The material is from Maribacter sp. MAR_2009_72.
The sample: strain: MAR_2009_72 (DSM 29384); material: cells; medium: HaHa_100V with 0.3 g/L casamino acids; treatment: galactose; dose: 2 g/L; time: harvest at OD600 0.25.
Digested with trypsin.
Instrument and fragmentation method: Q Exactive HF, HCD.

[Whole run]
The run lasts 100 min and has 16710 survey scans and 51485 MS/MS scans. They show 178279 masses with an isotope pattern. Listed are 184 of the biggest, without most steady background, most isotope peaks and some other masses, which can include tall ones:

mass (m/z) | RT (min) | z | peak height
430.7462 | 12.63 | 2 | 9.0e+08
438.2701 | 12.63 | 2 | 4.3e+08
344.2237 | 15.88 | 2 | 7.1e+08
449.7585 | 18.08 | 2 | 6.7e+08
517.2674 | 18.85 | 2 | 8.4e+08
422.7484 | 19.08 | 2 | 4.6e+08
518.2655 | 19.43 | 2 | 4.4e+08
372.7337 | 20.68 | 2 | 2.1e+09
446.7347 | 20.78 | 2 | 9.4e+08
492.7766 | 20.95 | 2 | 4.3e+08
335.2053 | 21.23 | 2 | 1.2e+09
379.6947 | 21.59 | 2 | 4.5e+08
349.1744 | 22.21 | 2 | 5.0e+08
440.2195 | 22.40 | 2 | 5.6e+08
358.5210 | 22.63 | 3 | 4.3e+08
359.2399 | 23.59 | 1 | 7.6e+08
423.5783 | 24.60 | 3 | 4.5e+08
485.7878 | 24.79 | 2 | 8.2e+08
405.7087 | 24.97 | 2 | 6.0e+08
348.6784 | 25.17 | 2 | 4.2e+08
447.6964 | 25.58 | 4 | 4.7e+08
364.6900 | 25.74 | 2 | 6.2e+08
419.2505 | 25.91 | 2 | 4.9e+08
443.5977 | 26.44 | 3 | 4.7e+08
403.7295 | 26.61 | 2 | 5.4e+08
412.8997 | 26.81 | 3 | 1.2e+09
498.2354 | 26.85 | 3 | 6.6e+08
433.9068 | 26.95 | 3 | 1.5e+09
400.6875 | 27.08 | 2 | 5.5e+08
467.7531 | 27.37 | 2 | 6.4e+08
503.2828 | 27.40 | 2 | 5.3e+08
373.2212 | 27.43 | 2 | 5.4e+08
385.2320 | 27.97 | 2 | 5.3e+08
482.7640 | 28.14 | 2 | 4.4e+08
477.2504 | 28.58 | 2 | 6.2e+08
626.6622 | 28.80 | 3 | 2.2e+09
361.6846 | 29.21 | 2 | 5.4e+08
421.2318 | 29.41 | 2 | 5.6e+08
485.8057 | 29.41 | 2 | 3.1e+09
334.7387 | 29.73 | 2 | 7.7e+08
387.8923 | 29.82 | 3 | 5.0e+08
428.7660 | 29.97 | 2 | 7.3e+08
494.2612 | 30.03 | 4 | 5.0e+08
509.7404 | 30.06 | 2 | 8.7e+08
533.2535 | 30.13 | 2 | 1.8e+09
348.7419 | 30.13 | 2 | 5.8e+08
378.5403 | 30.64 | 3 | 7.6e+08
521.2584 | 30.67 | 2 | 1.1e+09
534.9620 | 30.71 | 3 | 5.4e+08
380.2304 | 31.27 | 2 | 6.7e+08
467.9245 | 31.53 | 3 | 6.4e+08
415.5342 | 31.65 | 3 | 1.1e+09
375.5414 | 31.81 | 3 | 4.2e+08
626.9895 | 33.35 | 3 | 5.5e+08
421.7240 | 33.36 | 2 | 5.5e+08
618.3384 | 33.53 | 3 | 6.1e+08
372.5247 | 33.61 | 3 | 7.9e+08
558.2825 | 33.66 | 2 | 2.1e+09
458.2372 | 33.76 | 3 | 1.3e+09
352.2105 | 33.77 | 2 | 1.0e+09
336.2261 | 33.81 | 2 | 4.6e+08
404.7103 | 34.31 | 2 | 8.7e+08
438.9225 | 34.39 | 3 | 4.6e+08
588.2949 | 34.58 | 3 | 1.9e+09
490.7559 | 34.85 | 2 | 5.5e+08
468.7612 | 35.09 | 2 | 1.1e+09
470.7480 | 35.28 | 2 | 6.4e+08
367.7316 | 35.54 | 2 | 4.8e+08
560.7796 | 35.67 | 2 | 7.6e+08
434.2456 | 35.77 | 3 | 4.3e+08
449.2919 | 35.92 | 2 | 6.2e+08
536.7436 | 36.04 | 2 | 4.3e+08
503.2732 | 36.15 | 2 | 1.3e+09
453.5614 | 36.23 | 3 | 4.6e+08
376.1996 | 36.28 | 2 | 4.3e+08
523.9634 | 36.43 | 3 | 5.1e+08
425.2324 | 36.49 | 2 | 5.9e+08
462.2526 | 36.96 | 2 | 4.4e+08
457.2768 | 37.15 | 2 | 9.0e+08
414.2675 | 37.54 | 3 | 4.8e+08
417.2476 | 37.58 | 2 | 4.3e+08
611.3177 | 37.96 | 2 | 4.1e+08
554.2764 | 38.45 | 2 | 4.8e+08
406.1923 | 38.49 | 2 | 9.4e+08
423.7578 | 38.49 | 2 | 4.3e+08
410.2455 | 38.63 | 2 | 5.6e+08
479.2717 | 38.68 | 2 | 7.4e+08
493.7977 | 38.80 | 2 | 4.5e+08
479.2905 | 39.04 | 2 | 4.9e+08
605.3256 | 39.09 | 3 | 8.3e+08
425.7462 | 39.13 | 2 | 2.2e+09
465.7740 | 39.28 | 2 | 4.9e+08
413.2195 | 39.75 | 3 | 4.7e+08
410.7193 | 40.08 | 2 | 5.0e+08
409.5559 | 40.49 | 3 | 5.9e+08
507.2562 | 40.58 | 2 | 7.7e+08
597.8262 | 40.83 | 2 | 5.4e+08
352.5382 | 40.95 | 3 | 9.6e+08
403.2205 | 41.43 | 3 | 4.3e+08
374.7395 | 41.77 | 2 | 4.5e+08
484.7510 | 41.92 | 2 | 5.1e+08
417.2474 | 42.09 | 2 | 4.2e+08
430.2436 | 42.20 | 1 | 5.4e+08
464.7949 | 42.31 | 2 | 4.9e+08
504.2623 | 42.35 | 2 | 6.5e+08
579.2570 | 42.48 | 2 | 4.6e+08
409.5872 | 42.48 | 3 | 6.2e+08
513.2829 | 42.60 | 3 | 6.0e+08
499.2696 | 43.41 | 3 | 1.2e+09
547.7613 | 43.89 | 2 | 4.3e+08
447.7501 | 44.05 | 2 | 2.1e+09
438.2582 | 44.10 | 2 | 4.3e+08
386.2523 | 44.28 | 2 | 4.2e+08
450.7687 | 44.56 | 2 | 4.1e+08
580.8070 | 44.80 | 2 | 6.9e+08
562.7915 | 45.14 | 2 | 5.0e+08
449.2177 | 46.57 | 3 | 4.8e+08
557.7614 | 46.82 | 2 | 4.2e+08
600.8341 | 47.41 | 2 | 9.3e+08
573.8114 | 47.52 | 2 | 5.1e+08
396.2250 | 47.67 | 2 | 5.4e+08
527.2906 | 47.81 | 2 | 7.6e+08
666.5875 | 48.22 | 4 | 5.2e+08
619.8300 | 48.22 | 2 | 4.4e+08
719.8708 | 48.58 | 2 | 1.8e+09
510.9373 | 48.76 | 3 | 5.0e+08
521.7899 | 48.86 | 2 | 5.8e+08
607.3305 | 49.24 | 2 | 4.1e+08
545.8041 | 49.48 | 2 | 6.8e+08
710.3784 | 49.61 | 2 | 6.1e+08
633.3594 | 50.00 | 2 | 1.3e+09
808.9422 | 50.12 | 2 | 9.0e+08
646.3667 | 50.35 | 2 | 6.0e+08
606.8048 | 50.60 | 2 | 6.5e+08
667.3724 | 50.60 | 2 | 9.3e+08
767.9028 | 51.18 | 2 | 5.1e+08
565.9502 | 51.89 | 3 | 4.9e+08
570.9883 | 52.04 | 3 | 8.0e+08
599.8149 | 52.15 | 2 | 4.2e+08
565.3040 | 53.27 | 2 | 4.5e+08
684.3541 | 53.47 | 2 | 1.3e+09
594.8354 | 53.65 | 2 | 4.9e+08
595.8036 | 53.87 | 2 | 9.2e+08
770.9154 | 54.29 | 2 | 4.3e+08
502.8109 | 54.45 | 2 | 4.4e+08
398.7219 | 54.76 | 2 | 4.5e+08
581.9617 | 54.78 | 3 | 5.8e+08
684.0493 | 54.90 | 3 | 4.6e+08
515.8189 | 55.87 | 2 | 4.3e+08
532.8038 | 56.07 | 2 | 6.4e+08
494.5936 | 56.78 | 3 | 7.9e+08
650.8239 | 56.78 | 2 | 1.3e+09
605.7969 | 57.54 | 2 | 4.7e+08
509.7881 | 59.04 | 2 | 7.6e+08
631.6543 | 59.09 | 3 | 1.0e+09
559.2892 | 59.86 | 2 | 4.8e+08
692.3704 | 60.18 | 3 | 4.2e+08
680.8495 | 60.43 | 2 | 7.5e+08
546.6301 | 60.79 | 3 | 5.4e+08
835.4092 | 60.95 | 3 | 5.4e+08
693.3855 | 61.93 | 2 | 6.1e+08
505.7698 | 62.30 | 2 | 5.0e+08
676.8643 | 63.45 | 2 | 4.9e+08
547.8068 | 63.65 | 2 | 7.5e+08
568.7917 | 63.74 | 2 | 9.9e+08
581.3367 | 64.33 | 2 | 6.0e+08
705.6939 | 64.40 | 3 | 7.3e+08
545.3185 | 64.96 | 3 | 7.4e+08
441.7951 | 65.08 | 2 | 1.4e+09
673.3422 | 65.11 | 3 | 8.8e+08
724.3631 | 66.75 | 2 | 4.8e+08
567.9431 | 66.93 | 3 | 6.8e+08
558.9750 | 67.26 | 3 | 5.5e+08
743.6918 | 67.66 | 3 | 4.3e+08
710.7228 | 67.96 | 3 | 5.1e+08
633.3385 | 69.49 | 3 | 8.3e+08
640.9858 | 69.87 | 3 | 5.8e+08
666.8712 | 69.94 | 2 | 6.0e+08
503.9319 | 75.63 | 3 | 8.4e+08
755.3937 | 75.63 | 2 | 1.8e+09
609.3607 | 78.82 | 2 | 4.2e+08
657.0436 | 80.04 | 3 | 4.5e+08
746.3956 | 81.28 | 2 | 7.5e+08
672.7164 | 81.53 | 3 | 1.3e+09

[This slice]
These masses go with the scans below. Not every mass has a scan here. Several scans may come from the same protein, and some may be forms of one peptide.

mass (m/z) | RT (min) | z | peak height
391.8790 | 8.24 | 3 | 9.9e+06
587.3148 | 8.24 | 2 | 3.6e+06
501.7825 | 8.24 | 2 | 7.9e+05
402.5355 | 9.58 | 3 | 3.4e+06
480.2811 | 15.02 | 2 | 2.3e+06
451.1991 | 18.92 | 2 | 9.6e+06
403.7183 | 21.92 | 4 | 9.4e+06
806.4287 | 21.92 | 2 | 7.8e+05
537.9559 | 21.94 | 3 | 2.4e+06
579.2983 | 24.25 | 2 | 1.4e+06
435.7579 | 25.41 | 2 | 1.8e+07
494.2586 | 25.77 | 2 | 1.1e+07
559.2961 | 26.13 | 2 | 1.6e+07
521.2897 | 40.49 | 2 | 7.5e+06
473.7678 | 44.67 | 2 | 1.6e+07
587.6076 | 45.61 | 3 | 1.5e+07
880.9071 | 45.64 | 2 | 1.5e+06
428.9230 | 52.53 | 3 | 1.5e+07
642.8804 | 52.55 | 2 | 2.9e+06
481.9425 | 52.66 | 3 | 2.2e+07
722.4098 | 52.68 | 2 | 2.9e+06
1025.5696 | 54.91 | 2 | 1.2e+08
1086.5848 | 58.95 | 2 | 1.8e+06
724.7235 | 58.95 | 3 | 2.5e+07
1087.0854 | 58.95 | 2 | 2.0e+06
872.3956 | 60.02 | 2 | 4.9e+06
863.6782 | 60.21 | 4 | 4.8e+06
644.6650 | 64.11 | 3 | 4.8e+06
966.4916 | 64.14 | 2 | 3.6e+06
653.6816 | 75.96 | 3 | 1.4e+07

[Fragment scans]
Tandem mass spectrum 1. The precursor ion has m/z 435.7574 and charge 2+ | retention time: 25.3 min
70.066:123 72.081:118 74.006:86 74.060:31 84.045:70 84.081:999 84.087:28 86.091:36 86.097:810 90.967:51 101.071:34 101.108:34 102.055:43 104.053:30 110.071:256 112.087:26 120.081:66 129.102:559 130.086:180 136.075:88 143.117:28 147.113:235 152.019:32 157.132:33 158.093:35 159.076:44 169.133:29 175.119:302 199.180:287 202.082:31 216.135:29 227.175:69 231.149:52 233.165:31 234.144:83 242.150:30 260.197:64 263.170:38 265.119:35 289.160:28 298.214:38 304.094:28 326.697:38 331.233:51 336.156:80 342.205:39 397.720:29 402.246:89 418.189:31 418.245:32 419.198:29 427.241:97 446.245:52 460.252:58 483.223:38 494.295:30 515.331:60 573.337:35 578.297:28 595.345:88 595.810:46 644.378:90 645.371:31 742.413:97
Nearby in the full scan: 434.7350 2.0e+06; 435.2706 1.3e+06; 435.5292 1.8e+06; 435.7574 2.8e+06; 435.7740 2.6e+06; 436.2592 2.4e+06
Peaks accounted for:
mz,ion
74.060,T immonium
84.081,K-NH3 immonium
86.097,L/I immonium
101.108,a1
120.081,F immonium
129.102,y1-H2O
130.086,y1-NH3
136.075,Y immonium
147.113,y1
260.197,y2
331.233,y3
336.156,int(TYA)
427.241,prec-NH3++
483.223,int(FTYA)
494.295,y4
595.345,y5
742.413,y6
Assignment: KFTYALK, probability 99%

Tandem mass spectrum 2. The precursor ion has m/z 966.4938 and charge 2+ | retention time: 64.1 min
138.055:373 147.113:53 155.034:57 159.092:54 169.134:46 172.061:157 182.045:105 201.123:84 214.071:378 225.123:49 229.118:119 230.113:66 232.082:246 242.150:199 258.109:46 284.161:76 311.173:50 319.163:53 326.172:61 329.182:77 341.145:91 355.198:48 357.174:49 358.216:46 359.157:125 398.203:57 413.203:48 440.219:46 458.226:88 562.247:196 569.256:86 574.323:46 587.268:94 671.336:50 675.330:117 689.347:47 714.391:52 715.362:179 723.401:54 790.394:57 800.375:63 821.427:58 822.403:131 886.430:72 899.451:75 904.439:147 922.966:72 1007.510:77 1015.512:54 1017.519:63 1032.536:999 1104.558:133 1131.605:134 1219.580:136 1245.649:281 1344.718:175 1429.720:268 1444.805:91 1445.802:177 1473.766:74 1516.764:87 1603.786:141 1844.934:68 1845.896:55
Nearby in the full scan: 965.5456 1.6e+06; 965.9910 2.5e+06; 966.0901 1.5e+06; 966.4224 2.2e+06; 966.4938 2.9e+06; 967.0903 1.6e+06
Peaks accounted for:
mz,ion
147.113,y1
201.123,a2
229.118,b2
230.113,int(TGA)
258.109,int(GAE)
311.173,int(NVP)
319.163,y3
358.216,int(PLF)
359.157,int(ETGA)
440.219,b5-H2O
458.226,b5
562.247,y5
569.256,b6-H2O
587.268,b6
675.330,y6
800.375,b8
822.403,y7
899.451,b9
1015.512,y9-NH3
1032.536,y9
1131.605,y10
1245.649,y11
1344.718,y12
1473.766,y13
Assignment: VETGAEVNVPLFINEGDK with an M+1 precursor, probability 99%

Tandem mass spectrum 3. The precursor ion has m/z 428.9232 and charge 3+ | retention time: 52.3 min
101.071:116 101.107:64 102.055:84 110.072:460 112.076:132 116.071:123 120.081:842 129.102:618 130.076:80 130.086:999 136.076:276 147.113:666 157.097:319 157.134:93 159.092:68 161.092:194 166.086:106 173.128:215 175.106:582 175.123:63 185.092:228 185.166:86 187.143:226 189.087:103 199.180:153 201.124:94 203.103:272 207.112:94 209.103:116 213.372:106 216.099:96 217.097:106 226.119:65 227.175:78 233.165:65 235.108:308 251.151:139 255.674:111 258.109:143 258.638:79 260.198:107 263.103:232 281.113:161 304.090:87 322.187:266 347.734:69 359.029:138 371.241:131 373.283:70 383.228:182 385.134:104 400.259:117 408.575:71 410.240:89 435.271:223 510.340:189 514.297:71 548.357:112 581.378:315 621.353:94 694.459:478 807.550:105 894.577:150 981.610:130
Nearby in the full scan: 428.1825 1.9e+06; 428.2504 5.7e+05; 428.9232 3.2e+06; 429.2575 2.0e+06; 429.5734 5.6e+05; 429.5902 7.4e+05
Peaks accounted for:
mz,ion
101.107,K immonium
110.072,H immonium
129.102,y1-H2O
130.086,y1-NH3
147.113,y1
161.092,int(TS-CO)
173.128,int(SI-CO)
175.106,a2
185.092,b2-H2O
187.143,y3++
189.087,int(TS)
199.180,int(IL-CO)
201.124,int(SI)
203.103,b2
209.103,int(AH)
227.175,int(IL)
251.151,int(HL)
255.674,y4++
260.198,y2
322.187,int(LAH)
347.734,y6++
373.283,y3
435.271,int(ILAH)
510.340,y4
581.378,y5
694.459,y6
807.550,y7
894.577,y8
981.610,y9
Assignment: TTTSSILAHLLK, probability 99%

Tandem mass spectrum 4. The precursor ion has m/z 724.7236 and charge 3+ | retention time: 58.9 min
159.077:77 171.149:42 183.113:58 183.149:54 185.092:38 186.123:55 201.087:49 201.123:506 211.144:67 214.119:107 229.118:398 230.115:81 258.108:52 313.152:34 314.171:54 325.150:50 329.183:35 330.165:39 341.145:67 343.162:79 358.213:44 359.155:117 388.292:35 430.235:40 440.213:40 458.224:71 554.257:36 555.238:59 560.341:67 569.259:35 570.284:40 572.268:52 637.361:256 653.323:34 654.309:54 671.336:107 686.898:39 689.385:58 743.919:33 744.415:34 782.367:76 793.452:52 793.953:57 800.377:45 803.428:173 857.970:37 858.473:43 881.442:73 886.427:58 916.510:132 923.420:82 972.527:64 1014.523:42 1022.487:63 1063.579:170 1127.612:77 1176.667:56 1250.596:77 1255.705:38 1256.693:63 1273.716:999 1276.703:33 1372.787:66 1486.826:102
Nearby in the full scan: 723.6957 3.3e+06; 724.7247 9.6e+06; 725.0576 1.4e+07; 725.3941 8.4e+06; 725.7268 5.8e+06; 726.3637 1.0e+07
Peaks accounted for:
mz,ion
159.077,int(TG)
183.149,int(PL-CO)
186.123,int(VN-CO)
201.087,int(AE)
201.123,a2
211.144,int(PL)
214.119,int(VN)
229.118,b2
230.115,int(TGA)
258.108,int(GAE)
325.150,int(EVN-H2O)
330.165,b3
343.162,int(EVN)
358.213,int(PLF)
359.155,int(ETGA)
388.292,y3
440.213,b5-H2O
458.224,b5
560.341,y5
569.259,b6-H2O
637.361,y11++
686.898,y12++
689.385,y6
743.919,y13++
744.415,y13++ 13C
782.367,b8-H2O
793.452,y14++
793.953,y14++ 13C
800.377,b8
803.428,y7
857.970,y15++
858.473,y15++ 13C
881.442,b9-H2O
916.510,y8
972.527,y18++
1063.579,y9
1176.667,y10
1255.705,y11-H2O
1256.693,y11-NH3
1273.716,y11
1372.787,y12
1486.826,y13
Assignment: VETGAEVNVPLFINEGDKIK, probability 99%

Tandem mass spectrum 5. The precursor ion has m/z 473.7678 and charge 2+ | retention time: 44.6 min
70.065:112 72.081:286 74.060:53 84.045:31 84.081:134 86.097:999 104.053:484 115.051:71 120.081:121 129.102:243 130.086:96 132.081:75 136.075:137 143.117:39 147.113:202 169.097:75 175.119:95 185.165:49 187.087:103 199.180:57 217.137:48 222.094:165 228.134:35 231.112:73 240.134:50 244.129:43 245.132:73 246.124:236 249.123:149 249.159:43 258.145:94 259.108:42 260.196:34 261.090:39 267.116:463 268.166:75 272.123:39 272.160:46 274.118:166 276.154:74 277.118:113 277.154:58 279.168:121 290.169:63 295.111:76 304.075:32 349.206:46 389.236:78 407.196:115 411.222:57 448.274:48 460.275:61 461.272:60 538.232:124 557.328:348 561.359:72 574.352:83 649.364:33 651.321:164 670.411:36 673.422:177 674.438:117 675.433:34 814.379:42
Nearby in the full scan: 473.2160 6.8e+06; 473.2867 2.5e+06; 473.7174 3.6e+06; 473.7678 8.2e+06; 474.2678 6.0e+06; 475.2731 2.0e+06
Peaks accounted for:
mz,ion
72.081,V immonium
84.081,K-NH3 immonium
86.097,L/I immonium
129.102,y1-H2O
130.086,y1-NH3
147.113,y1
246.124,a2
260.196,y2
274.118,b2
279.168,y5-NH3++
461.272,y4
557.328,y5-NH3
574.352,y5
673.422,y6
Assignment: SWVINSIK, probability 70%
Likely also present: MYLMMEK (2+, m/z 473.22): y2 276.154, b2 295.111, y3 407.196, y4 538.232, y5 651.321, y6 814.379

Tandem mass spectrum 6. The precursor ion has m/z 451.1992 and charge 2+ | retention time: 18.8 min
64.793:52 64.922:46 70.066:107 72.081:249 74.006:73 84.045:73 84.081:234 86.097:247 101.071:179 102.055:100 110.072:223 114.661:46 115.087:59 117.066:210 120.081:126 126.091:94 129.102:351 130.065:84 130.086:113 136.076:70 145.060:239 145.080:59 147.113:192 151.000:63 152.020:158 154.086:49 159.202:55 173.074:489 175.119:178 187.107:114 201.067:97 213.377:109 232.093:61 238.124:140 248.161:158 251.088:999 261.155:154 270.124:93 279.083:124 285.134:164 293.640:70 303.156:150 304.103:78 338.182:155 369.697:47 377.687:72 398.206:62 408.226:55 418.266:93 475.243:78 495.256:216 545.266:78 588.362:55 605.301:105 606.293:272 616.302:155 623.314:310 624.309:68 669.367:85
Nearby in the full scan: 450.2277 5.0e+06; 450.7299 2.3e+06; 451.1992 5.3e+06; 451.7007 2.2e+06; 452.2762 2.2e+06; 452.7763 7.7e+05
Peaks accounted for:
mz,ion
84.081,K-NH3 immonium
120.081,F immonium
129.102,y1-H2O
130.086,y1-NH3
147.113,y1
251.088,a2
279.083,b2
303.156,y5-H2O++
408.226,y3
605.301,y5-H2O
606.293,y5-NH3
623.314,y5
Assignment: MM(+15.99)NTNFK, probability 30%; or M(+15.99)MNTNFK, probability 25%
These differ only in where the modification sits.

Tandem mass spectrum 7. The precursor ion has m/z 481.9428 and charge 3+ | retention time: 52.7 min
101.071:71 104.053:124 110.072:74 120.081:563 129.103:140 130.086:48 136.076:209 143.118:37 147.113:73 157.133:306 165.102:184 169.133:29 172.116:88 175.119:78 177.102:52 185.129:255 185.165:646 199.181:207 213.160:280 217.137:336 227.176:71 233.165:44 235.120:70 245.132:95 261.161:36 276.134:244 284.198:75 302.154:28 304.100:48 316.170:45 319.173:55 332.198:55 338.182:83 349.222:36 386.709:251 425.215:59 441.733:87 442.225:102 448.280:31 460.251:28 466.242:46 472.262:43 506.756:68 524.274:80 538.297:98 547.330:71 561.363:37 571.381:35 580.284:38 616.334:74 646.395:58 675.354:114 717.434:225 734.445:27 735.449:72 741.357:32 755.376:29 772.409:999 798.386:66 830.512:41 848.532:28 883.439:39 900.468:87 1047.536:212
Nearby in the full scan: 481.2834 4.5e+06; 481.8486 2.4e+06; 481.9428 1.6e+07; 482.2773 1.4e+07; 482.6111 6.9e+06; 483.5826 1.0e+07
Peaks accounted for:
mz,ion
101.071,Q immonium
110.072,H immonium
120.081,F immonium
136.076,Y immonium
157.133,int(LA-CO)
175.119,y1
185.129,int(LA)
185.165,a2
213.160,b2
233.165,int(IF-CO)
235.120,int(PH)
261.161,int(IF)
276.134,int(FQ)
284.198,b3
332.198,int(AIF)
338.182,y5++
386.709,y6++
425.215,y3
441.733,y7-H2O++
442.225,y7-NH3++
524.274,y8++
538.297,y4
616.334,y10++
675.354,y5
755.376,y6-NH3
772.409,y6
883.439,y7-NH3
900.468,y7
1047.536,y8
Assignment: VLAIFQPHLYSR, probability 99%
Likely also present: MLAVGMLVK (2+, m/z 481.28): y1 147.113, b2 245.132, b3 316.170, b5 472.262, y5 547.330, y6 646.395, y7 717.434, y8 830.512

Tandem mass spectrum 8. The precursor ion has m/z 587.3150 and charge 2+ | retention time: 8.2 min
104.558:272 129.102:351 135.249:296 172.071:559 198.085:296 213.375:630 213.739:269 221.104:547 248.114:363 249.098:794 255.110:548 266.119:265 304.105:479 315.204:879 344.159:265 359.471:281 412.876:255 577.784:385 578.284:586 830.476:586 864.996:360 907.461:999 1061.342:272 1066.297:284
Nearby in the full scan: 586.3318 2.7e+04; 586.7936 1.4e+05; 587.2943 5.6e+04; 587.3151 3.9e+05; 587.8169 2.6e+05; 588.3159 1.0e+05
Peaks accounted for:
mz,ion
129.102,y1-H2O
172.071,b2
255.110,b3-H2O
315.204,y3
344.159,b4
830.476,y8
Assignment: GNTATNATKPAK, probability 90%

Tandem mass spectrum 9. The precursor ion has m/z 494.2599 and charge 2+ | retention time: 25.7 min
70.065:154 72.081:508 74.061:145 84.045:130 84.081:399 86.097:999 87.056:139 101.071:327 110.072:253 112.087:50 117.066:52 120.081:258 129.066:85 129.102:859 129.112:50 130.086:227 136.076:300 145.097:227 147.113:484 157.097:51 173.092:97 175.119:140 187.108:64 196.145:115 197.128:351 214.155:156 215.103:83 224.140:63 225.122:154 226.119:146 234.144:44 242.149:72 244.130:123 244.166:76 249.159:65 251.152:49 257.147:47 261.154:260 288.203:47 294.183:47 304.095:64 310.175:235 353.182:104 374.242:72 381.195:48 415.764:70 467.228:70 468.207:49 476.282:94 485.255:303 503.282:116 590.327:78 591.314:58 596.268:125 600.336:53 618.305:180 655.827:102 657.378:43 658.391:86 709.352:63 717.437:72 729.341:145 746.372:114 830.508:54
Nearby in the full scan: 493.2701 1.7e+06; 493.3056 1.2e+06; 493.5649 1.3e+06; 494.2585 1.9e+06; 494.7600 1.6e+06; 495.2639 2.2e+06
Peaks accounted for:
mz,ion
84.045,E-H2O immonium
84.081,K-NH3 immonium
86.097,L/I immonium
87.056,N immonium
101.071,a1
129.102,y1-H2O
130.086,y1-NH3
147.113,y1
214.155,a2
224.140,b2-H2O
225.122,b2-NH3
242.149,b2
244.130,y2-NH3
261.154,y2
353.182,b3-NH3
374.242,y3
467.228,b4-H2O
468.207,b4-NH3
485.255,prec-H2O++
503.282,y4
596.268,b5-H2O
618.305,y5
709.352,b6-H2O
729.341,y6-NH3
746.372,y6
Assignment: QLQDEINK, probability 99%

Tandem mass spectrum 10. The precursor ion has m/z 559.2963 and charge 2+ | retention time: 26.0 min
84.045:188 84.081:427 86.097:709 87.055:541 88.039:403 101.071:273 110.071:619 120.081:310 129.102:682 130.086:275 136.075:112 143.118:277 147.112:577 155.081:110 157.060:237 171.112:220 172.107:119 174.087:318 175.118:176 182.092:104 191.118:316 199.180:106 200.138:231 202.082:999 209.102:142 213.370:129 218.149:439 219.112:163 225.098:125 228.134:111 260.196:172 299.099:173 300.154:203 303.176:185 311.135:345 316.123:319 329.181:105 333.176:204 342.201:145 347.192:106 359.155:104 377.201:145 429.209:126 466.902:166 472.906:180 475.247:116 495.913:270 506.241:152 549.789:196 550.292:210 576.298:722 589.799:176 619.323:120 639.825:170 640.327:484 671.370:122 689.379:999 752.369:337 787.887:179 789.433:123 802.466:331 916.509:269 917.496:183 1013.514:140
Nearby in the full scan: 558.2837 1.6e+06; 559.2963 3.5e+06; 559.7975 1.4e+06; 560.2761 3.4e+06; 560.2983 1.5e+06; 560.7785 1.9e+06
Peaks accounted for:
mz,ion
84.045,E-H2O immonium
84.081,K-NH3 immonium
86.097,L/I immonium
87.055,a1
101.071,Q immonium
129.102,y1-H2O
130.086,y1-NH3
147.112,y1
174.087,a2
200.138,y2-H2O
202.082,b2
218.149,y2
228.134,int(NI)
299.099,b3-NH3
316.123,b3
329.181,y3-H2O
347.192,y3
359.155,int(TQE)
429.209,b4
475.247,y4
550.292,prec-H2O++
576.298,y5
671.370,y6-H2O
689.379,y6
802.466,y7
916.509,y8
Assignment: NSNILTQEAK, probability 99%

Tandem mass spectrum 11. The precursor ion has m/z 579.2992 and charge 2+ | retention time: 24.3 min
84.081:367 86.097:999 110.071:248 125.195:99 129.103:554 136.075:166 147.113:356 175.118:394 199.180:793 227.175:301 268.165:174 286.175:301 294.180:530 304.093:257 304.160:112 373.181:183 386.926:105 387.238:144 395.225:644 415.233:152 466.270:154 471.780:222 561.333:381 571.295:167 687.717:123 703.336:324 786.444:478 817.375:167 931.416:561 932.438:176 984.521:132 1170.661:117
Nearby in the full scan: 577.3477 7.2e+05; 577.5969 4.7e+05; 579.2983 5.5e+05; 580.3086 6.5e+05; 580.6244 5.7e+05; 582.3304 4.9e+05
Peaks accounted for:
mz,ion
86.097,L/I immonium
175.118,y1
199.180,a2
227.175,b2
304.160,y2
703.336,y6
817.375,y7
931.416,y8
Assignment: LLNNGEVNER, probability 90%

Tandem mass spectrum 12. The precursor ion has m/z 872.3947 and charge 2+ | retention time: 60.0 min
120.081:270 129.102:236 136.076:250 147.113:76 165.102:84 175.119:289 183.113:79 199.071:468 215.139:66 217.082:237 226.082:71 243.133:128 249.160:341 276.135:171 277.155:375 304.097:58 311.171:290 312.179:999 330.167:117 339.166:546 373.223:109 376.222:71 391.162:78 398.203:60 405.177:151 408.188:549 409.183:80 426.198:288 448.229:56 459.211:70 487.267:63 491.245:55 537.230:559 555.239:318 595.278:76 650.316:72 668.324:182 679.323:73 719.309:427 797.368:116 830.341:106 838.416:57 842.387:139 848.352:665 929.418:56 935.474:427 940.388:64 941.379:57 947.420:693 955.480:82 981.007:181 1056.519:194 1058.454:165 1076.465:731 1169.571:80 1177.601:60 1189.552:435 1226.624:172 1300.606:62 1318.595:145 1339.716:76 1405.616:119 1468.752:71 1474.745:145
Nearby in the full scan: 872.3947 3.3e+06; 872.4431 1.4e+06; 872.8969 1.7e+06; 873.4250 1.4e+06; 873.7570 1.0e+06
Peaks accounted for:
mz,ion
136.076,Y immonium
175.119,y1
199.071,int(SE-H2O)
215.139,int(EL-CO)
217.082,int(SE)
226.082,b2
243.133,int(EL)
311.171,a3
312.179,y2
330.167,int(LSE)
339.166,b3
398.203,a4
408.188,b4-H2O
426.198,b4
459.211,int(SELE)
537.230,b5-H2O
555.239,b5
595.278,y9++
650.316,b6-H2O
668.324,b6
719.309,y5
797.368,b7
830.341,y6-H2O
848.352,y6
929.418,y7-H2O
947.420,y7
1058.454,y8-H2O
1076.465,y8
1189.552,y9
1318.595,y10
1405.616,y11
Assignment: (-17.03)-QNLSELEVEYEDHR, probability 99%
Likely also present: FQELGITIYSTGGTEK (2+, m/z 872.44): y1 147.113, b2 276.135, b3 405.177, y5 491.245, y7 679.323, y8 842.387, y10 1056.519, y12 1226.624, y13 1339.716, y14 1468.752

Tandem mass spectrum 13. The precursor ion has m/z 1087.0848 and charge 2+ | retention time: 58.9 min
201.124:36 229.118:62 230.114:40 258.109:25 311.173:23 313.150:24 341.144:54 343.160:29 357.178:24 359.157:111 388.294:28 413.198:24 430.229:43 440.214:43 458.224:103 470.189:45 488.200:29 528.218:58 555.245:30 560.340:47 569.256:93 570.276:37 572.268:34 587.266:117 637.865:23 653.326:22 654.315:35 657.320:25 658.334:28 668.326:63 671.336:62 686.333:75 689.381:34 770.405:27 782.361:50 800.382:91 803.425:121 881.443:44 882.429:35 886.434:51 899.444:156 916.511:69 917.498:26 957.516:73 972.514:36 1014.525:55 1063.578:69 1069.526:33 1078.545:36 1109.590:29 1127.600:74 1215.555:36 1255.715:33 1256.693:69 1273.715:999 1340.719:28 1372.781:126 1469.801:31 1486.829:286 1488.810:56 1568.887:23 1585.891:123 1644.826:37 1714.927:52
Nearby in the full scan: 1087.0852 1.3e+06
Peaks accounted for:
mz,ion
201.124,a2
229.118,b2
230.114,int(TGA)
258.109,int(GAE)
311.173,int(NVP)
343.160,int(EVN)
357.178,int(INE)
359.157,int(ETGA)
388.294,y3
430.229,a5
440.214,b5-H2O
458.224,b5
560.340,y5
569.256,b6-H2O
587.266,b6
668.326,b7-H2O
686.333,b7
689.381,y6
782.361,b8-H2O
800.382,b8
803.425,y7
881.443,b9-H2O
882.429,b9-NH3
899.444,b9
916.511,y8
972.514,y18++
1063.578,y9
1109.590,b11
1255.715,y11-H2O
1256.693,y11-NH3
1273.715,y11
1372.781,y12
1469.801,y13-NH3
1486.829,y13
1585.891,y14
1714.927,y15
Assignment: VETGAEVNVPLFINEGDKIK with an M+1 precursor, probability 99%

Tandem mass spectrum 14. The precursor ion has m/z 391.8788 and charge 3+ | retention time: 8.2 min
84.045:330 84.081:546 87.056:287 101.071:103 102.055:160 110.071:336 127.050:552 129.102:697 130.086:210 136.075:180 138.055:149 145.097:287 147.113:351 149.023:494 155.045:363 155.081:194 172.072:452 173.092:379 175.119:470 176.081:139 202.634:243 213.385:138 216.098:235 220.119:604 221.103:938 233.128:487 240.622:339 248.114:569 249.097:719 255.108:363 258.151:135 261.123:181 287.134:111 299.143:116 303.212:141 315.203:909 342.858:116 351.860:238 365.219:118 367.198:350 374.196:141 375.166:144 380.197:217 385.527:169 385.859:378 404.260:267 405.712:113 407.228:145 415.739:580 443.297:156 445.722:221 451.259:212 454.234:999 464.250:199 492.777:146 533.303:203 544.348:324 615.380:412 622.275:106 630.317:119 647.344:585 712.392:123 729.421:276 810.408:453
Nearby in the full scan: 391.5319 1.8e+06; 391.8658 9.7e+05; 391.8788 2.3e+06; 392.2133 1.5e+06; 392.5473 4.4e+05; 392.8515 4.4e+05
Peaks accounted for:
mz,ion
84.081,K-NH3 immonium
87.056,N immonium
129.102,y1-H2O
130.086,y1-NH3
147.113,y1
155.045,b2-NH3
172.072,b2
255.108,b3-H2O
287.134,int(NTA)
315.203,y3
365.219,y7++
407.228,y8-NH3++
415.739,y8++
443.297,y4
451.259,y9++
492.777,y10-H2O++
544.348,y5
615.380,y6
712.392,y7-NH3
729.421,y7
Assignment: GNTATNATKPAK, probability 99%
Likely also present: QHPYNETKR (3+, m/z 391.53): y1 175.119, y2 303.212, y3 404.260, y4 533.303, y5 647.344, y6 810.408

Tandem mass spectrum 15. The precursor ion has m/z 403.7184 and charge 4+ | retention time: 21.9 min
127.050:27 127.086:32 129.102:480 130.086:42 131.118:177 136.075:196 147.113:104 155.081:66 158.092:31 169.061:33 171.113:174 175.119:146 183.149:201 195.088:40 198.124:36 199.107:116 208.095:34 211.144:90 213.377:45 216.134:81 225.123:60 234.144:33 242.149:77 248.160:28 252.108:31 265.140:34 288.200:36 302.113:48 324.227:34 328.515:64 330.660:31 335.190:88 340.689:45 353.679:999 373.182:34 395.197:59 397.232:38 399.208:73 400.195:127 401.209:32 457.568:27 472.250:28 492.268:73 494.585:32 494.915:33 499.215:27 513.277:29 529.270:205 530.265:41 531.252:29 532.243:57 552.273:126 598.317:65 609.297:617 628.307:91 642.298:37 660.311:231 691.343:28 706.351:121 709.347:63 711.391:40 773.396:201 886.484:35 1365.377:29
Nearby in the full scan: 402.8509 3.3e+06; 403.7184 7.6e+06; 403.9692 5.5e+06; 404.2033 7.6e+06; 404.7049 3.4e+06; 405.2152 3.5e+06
Peaks accounted for:
mz,ion
129.102,y1-H2O
130.086,y1-NH3
147.113,y1
225.123,b2-NH3
242.149,b2
248.160,y2
265.140,y5++
324.227,int(PIL)
328.515,y9+++
330.660,y6++
335.190,y3
457.568,y13+++
472.250,y4
492.268,y9++
529.270,y5
642.298,y6-H2O
660.311,y6
709.347,b7-NH3
773.396,y7
886.484,y8
Assignment: LQGDSKPILMGHSTK, probability 99%

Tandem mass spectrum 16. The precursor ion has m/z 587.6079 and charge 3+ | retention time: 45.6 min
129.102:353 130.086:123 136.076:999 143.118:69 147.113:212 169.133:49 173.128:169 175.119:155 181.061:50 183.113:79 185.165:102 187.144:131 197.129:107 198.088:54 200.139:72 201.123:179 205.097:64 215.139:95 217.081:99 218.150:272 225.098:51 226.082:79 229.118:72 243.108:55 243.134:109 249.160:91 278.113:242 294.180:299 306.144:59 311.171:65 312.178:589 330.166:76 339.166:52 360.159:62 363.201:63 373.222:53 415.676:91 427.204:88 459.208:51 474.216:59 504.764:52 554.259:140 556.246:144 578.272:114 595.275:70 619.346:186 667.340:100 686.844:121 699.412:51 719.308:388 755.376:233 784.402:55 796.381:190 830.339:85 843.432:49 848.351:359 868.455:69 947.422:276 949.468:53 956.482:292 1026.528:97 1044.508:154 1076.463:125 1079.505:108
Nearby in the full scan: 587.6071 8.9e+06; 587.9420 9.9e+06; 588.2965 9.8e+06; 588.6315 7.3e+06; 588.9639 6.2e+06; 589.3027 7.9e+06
Compared with scan 12, the neutral mass is about 17.03 Da heavier. Recurring here: that scan's y1, y2, y5, y6, y7, y8 and y9++. Shifted by that mass: that scan's b2 to 243.108.
Peaks accounted for:
mz,ion
136.076,Y immonium
173.128,int(LS-CO)
175.119,y1
183.113,int(LS-H2O)
201.123,int(LS)
205.097,y3-H2O++
215.139,int(EL-CO)
217.081,int(SE)
225.098,b2-H2O
226.082,b2-NH3
229.118,int(EV)
243.108,b2
243.134,int(EL)
312.178,y2
330.166,int(LSE)
339.166,b3-NH3
360.159,y5++
415.676,y6-H2O++
427.204,y3
459.208,int(SELE)
474.216,y7++
554.259,b5-H2O
556.246,y4
595.275,y9++
667.340,b6-H2O
719.308,y5
796.381,b7-H2O
830.339,y6-H2O
848.351,y6
947.422,y7
1076.463,y8
Assignment: QNLSELEVEYEDHR, probability 99%
Likely also present: GGYISLQSNSHPIDFK (3+, m/z 588.30): y1 147.113, b3 278.113, y2 294.180, y5 619.346, y7 843.432, y9 1044.508

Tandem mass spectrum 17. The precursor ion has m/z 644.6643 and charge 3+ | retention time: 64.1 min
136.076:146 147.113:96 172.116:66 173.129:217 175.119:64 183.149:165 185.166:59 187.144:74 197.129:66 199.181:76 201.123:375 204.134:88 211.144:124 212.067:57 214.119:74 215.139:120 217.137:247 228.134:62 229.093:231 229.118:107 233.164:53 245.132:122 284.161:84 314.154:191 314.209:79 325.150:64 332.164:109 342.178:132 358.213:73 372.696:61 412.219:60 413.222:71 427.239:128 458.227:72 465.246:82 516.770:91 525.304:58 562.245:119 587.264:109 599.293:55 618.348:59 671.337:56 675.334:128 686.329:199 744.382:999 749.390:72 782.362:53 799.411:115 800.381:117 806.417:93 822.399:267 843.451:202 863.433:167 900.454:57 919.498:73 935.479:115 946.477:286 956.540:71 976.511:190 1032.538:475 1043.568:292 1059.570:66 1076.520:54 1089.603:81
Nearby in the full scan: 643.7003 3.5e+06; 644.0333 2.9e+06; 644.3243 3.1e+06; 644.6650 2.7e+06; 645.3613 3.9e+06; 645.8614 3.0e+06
Peaks accounted for:
mz,ion
147.113,y1
201.123,a2
229.118,b2
358.213,int(PLF)
458.227,b5
516.770,y9++
562.245,y5
587.264,b6
675.334,y6
686.329,b7
782.362,b8-H2O
800.381,b8
822.399,y7
935.479,y8
1032.538,y9
Assignment: VETGAEVNVPLFINEGDK with an M+1 precursor, probability 99%

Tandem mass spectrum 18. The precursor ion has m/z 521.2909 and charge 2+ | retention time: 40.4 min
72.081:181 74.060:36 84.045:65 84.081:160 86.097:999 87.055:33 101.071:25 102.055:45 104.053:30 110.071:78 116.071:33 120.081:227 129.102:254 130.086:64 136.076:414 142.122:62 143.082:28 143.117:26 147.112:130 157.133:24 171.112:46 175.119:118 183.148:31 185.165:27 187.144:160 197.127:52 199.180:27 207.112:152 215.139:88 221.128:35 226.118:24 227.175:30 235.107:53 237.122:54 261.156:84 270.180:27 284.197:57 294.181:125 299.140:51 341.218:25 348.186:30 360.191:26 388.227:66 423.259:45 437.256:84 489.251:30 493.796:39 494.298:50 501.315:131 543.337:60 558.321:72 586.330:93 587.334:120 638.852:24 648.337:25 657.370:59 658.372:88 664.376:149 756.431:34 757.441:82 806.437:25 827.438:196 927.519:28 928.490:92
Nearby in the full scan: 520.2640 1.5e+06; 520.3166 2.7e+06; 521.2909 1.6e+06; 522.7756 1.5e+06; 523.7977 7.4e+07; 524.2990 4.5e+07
Peaks accounted for:
mz,ion
72.081,V immonium
74.060,T immonium
86.097,L/I immonium
87.055,N immonium
136.076,Y immonium
175.119,y1
187.144,a2
197.127,b2-H2O
215.139,b2
360.191,b3-H2O
388.227,y3
501.315,y4
664.376,y5
827.438,y6
928.490,y7
Assignment: ITYYIVNR, probability 99%

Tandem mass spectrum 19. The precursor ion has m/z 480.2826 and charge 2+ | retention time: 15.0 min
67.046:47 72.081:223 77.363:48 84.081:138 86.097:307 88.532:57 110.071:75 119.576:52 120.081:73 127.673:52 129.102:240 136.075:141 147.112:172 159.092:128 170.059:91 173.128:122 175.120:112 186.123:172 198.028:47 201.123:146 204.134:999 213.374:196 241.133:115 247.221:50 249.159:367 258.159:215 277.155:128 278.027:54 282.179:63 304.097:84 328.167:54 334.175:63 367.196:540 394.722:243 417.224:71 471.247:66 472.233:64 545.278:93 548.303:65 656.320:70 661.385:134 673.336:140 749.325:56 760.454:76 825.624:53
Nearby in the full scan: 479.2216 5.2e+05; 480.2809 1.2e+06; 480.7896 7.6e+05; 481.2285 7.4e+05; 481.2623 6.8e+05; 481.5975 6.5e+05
Peaks accounted for: none made
Assignment: none found

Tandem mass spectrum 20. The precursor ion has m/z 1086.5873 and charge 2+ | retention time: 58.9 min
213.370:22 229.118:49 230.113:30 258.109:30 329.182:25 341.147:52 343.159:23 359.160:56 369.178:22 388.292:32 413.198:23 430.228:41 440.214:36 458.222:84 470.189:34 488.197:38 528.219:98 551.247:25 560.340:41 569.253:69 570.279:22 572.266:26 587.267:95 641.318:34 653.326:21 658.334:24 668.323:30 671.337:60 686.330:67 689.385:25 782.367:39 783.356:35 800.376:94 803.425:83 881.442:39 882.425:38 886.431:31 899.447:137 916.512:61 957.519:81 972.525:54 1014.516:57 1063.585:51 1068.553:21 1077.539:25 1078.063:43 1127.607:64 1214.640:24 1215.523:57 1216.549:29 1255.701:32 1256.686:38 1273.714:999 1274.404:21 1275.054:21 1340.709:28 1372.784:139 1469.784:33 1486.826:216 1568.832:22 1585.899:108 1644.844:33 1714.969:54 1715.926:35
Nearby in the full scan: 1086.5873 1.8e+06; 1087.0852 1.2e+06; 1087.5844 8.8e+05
Same neutral mass as scan 4, at another charge and at about the same time. Recurring here: scan 4's y6, y7, y8, y9, y11, y12, y13 and y18++.
Peaks accounted for:
mz,ion
229.118,b2
230.113,int(TGA)
258.109,int(GAE)
343.159,int(EVN)
369.178,b4-H2O
388.292,y3
430.228,a5
440.214,b5-H2O
458.222,b5
560.340,y5
569.253,b6-H2O
587.267,b6
668.323,b7-H2O
686.330,b7
689.385,y6
782.367,b8-H2O
783.356,b8-NH3
800.376,b8
803.425,y7
881.442,b9-H2O
882.425,b9-NH3
899.447,b9
916.512,y8
972.525,y18++
1063.585,y9
1078.063,prec-NH3++
1255.701,y11-H2O
1256.686,y11-NH3
1273.714,y11
1372.784,y12
1486.826,y13
1585.899,y14
Assignment: VETGAEVNVPLFINEGDKIK, probability 90%

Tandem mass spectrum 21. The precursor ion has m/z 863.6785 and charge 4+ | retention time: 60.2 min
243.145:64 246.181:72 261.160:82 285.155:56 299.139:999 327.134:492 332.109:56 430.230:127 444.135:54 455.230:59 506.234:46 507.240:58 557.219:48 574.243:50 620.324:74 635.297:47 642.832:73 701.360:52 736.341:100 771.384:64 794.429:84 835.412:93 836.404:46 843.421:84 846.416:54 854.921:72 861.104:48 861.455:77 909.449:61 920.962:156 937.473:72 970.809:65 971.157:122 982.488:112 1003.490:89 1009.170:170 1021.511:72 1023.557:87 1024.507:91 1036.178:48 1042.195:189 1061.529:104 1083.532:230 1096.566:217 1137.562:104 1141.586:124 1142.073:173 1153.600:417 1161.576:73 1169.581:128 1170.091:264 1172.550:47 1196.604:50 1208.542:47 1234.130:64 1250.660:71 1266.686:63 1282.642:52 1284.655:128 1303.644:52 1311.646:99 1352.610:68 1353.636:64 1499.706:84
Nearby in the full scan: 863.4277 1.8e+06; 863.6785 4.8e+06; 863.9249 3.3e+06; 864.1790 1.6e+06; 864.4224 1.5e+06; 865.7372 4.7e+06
Peaks accounted for:
mz,ion
243.145,int(NK)
299.139,a2
327.134,b2
332.109,int(DTD)
430.230,y4
455.230,y8++
771.384,y13++
794.429,y7
861.104,y24+++
909.449,y8
920.962,y16++
970.809,y27+++
1009.170,y28+++
1042.195,y29+++
1096.566,y30+++
1137.562,y10
1141.586,y21++
1161.576,y22-NH3++
1170.091,y22++
1234.130,y23++
1250.660,y11
1282.642,y24-NH3++
Assignment: YYVDTDINKGPGSSIGLEYQILDDARHPDAK with an M+1 precursor, probability 95%

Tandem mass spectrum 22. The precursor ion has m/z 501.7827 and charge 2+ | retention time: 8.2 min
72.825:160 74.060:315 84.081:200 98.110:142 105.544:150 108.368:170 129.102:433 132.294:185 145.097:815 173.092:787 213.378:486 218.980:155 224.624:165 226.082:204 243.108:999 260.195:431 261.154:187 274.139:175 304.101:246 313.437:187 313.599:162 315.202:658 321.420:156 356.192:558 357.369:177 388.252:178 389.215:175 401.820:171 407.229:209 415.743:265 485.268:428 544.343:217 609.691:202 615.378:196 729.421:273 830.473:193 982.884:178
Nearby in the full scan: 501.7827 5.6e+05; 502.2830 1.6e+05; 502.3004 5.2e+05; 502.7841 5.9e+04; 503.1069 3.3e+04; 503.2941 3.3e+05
Relative to scan 14, this peptide measures about 171.06 Da lighter. The two peak together, so the shorter may have broken off the longer in the ion source. Recurring here: scan 14's y3, y5, y6, y7 and y8++.
Peaks accounted for:
mz,ion
74.060,a1
84.081,K-NH3 immonium
129.102,y1-H2O
145.097,a2
173.092,b2
274.139,b3
315.202,y3
407.229,y8-NH3++
415.743,y8++
544.343,y5
615.378,y6
729.421,y7
830.473,y8
Assignment: TATNATKPAK, probability 99%

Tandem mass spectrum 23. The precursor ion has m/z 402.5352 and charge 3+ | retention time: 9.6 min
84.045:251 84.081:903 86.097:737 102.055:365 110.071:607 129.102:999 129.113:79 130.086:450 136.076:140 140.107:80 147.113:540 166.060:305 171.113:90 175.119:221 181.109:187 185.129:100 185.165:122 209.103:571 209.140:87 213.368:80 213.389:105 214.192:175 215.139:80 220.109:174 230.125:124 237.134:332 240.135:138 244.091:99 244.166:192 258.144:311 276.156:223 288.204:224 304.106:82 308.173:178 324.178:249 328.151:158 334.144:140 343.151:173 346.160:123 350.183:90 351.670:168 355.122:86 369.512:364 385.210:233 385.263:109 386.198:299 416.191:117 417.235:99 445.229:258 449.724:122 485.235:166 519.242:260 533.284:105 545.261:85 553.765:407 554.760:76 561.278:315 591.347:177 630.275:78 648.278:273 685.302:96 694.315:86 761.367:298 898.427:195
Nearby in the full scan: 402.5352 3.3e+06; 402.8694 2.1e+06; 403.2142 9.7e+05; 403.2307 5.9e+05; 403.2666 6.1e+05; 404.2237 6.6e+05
Peaks accounted for:
mz,ion
84.045,E-H2O immonium
84.081,K-NH3 immonium
86.097,L/I immonium
102.055,E immonium
110.071,H immonium
129.102,y1-H2O
130.086,y1-NH3
147.113,y1
209.140,a2
237.134,b2
258.144,y2-H2O
276.156,y2
308.173,b3
346.160,int(HAH)
369.512,y9+++
417.235,a4
445.229,b4
485.235,y8++
519.242,y4
553.765,y9++
630.275,y5-H2O
648.278,y5
761.367,y6
898.427,y7
Assignment: VHAHLENEEK, probability 99%

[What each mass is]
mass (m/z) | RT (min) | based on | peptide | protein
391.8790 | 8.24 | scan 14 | GNTATNATKPAK | efp
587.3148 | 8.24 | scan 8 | GNTATNATKPAK | efp
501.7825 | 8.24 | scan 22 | TATNATKPAK | efp
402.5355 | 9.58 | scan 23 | VHAHLENEEK | -
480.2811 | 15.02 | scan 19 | unlabelled | -
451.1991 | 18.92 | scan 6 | MM(+15.99)NTNFK (only a guess) | -
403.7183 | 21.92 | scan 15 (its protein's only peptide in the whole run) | LQGDSKPILMGHSTK | Type 1 glutamine amidotransferase (GATase1) (A0ABY0UJN5) (rests on one peptide)
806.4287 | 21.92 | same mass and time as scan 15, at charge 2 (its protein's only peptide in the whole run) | LQGDSKPILMGHSTK | Type 1 glutamine amidotransferase (GATase1) (A0ABY0UJN5) (rests on one peptide)
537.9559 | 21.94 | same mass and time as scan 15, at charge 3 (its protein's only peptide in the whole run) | LQGDSKPILMGHSTK | Type 1 glutamine amidotransferase (GATase1) (A0ABY0UJN5) (rests on one peptide)
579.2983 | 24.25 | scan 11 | LLNNGEVNER | Octaprenyl-diphosphate synthase (A0A1H4JH32)
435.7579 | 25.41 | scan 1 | KFTYALK | -
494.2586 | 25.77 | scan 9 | QLQDEINK | tRNA (Guanine-N1)-methyltransferase (A0A1H4T798)
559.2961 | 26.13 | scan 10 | NSNILTQEAK | tRNA (Guanine-N1)-methyltransferase (A0A1H4T798)
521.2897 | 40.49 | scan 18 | ITYYIVNR | a variant or close relative of Octaprenyl-diphosphate synthase (A0A1H4JH32)
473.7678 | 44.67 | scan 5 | SWVINSIK (uncertain) | Octaprenyl-diphosphate synthase (A0A1H4JH32), if the peptide is right
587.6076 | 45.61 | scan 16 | QNLSELEVEYEDHR | tRNA (Guanine-N1)-methyltransferase (A0A1H4T798)
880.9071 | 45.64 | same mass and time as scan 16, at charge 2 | QNLSELEVEYEDHR | tRNA (Guanine-N1)-methyltransferase (A0A1H4T798)
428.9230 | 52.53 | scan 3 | TTTSSILAHLLK | murC
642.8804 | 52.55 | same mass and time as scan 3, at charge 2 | TTTSSILAHLLK | murC
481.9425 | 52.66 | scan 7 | VLAIFQPHLYSR | murC
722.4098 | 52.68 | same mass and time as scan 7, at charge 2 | VLAIFQPHLYSR | murC
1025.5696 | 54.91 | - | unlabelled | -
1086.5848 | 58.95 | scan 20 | VETGAEVNVPLFINEGDKIK | efp
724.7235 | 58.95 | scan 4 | VETGAEVNVPLFINEGDKIK | efp
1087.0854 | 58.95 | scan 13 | VETGAEVNVPLFINEGDKIK with an M+1 precursor | efp
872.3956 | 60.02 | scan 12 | (-17.03)-QNLSELEVEYEDHR | tRNA (Guanine-N1)-methyltransferase (A0A1H4T798)
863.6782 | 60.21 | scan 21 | YYVDTDINKGPGSSIGLEYQILDDARHPDAK with an M+1 precursor | -
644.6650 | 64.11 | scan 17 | VETGAEVNVPLFINEGDK with an M+1 precursor | efp
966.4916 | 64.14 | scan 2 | VETGAEVNVPLFINEGDK with an M+1 precursor | efp
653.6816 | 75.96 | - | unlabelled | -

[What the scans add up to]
- Scans 2, 4, 8, 13, 14, 17, 20 and 22: 4 peptides of Elongation factor P (efp, A0A223VAE0, Maribacter cobaltidurans). These scans cover residues 143-174 of its 188 residues.
- Scans 3 and 7: 2 peptides of UDP-N-acetylmuramate--L-alanine ligase (murC, A0A223V835, Maribacter cobaltidurans). These scans cover residues 124-135 and 348-359 of its 450 residues.
- Scans 9, 10, 12 and 16: 3 peptides of tRNA (Guanine-N1)-methyltransferase (SAMN05192540_3375, A0A1H4T798, Maribacter dokdonensis). These scans cover residues 159-182 and 195-202 of its 207 residues.
- Scans 11 and 18: 2 peptides of Octaprenyl-diphosphate synthase (SAMN05192540_0372, A0A1H4JH32, Maribacter dokdonensis) or of its close relatives. Scan 5 may belong here too.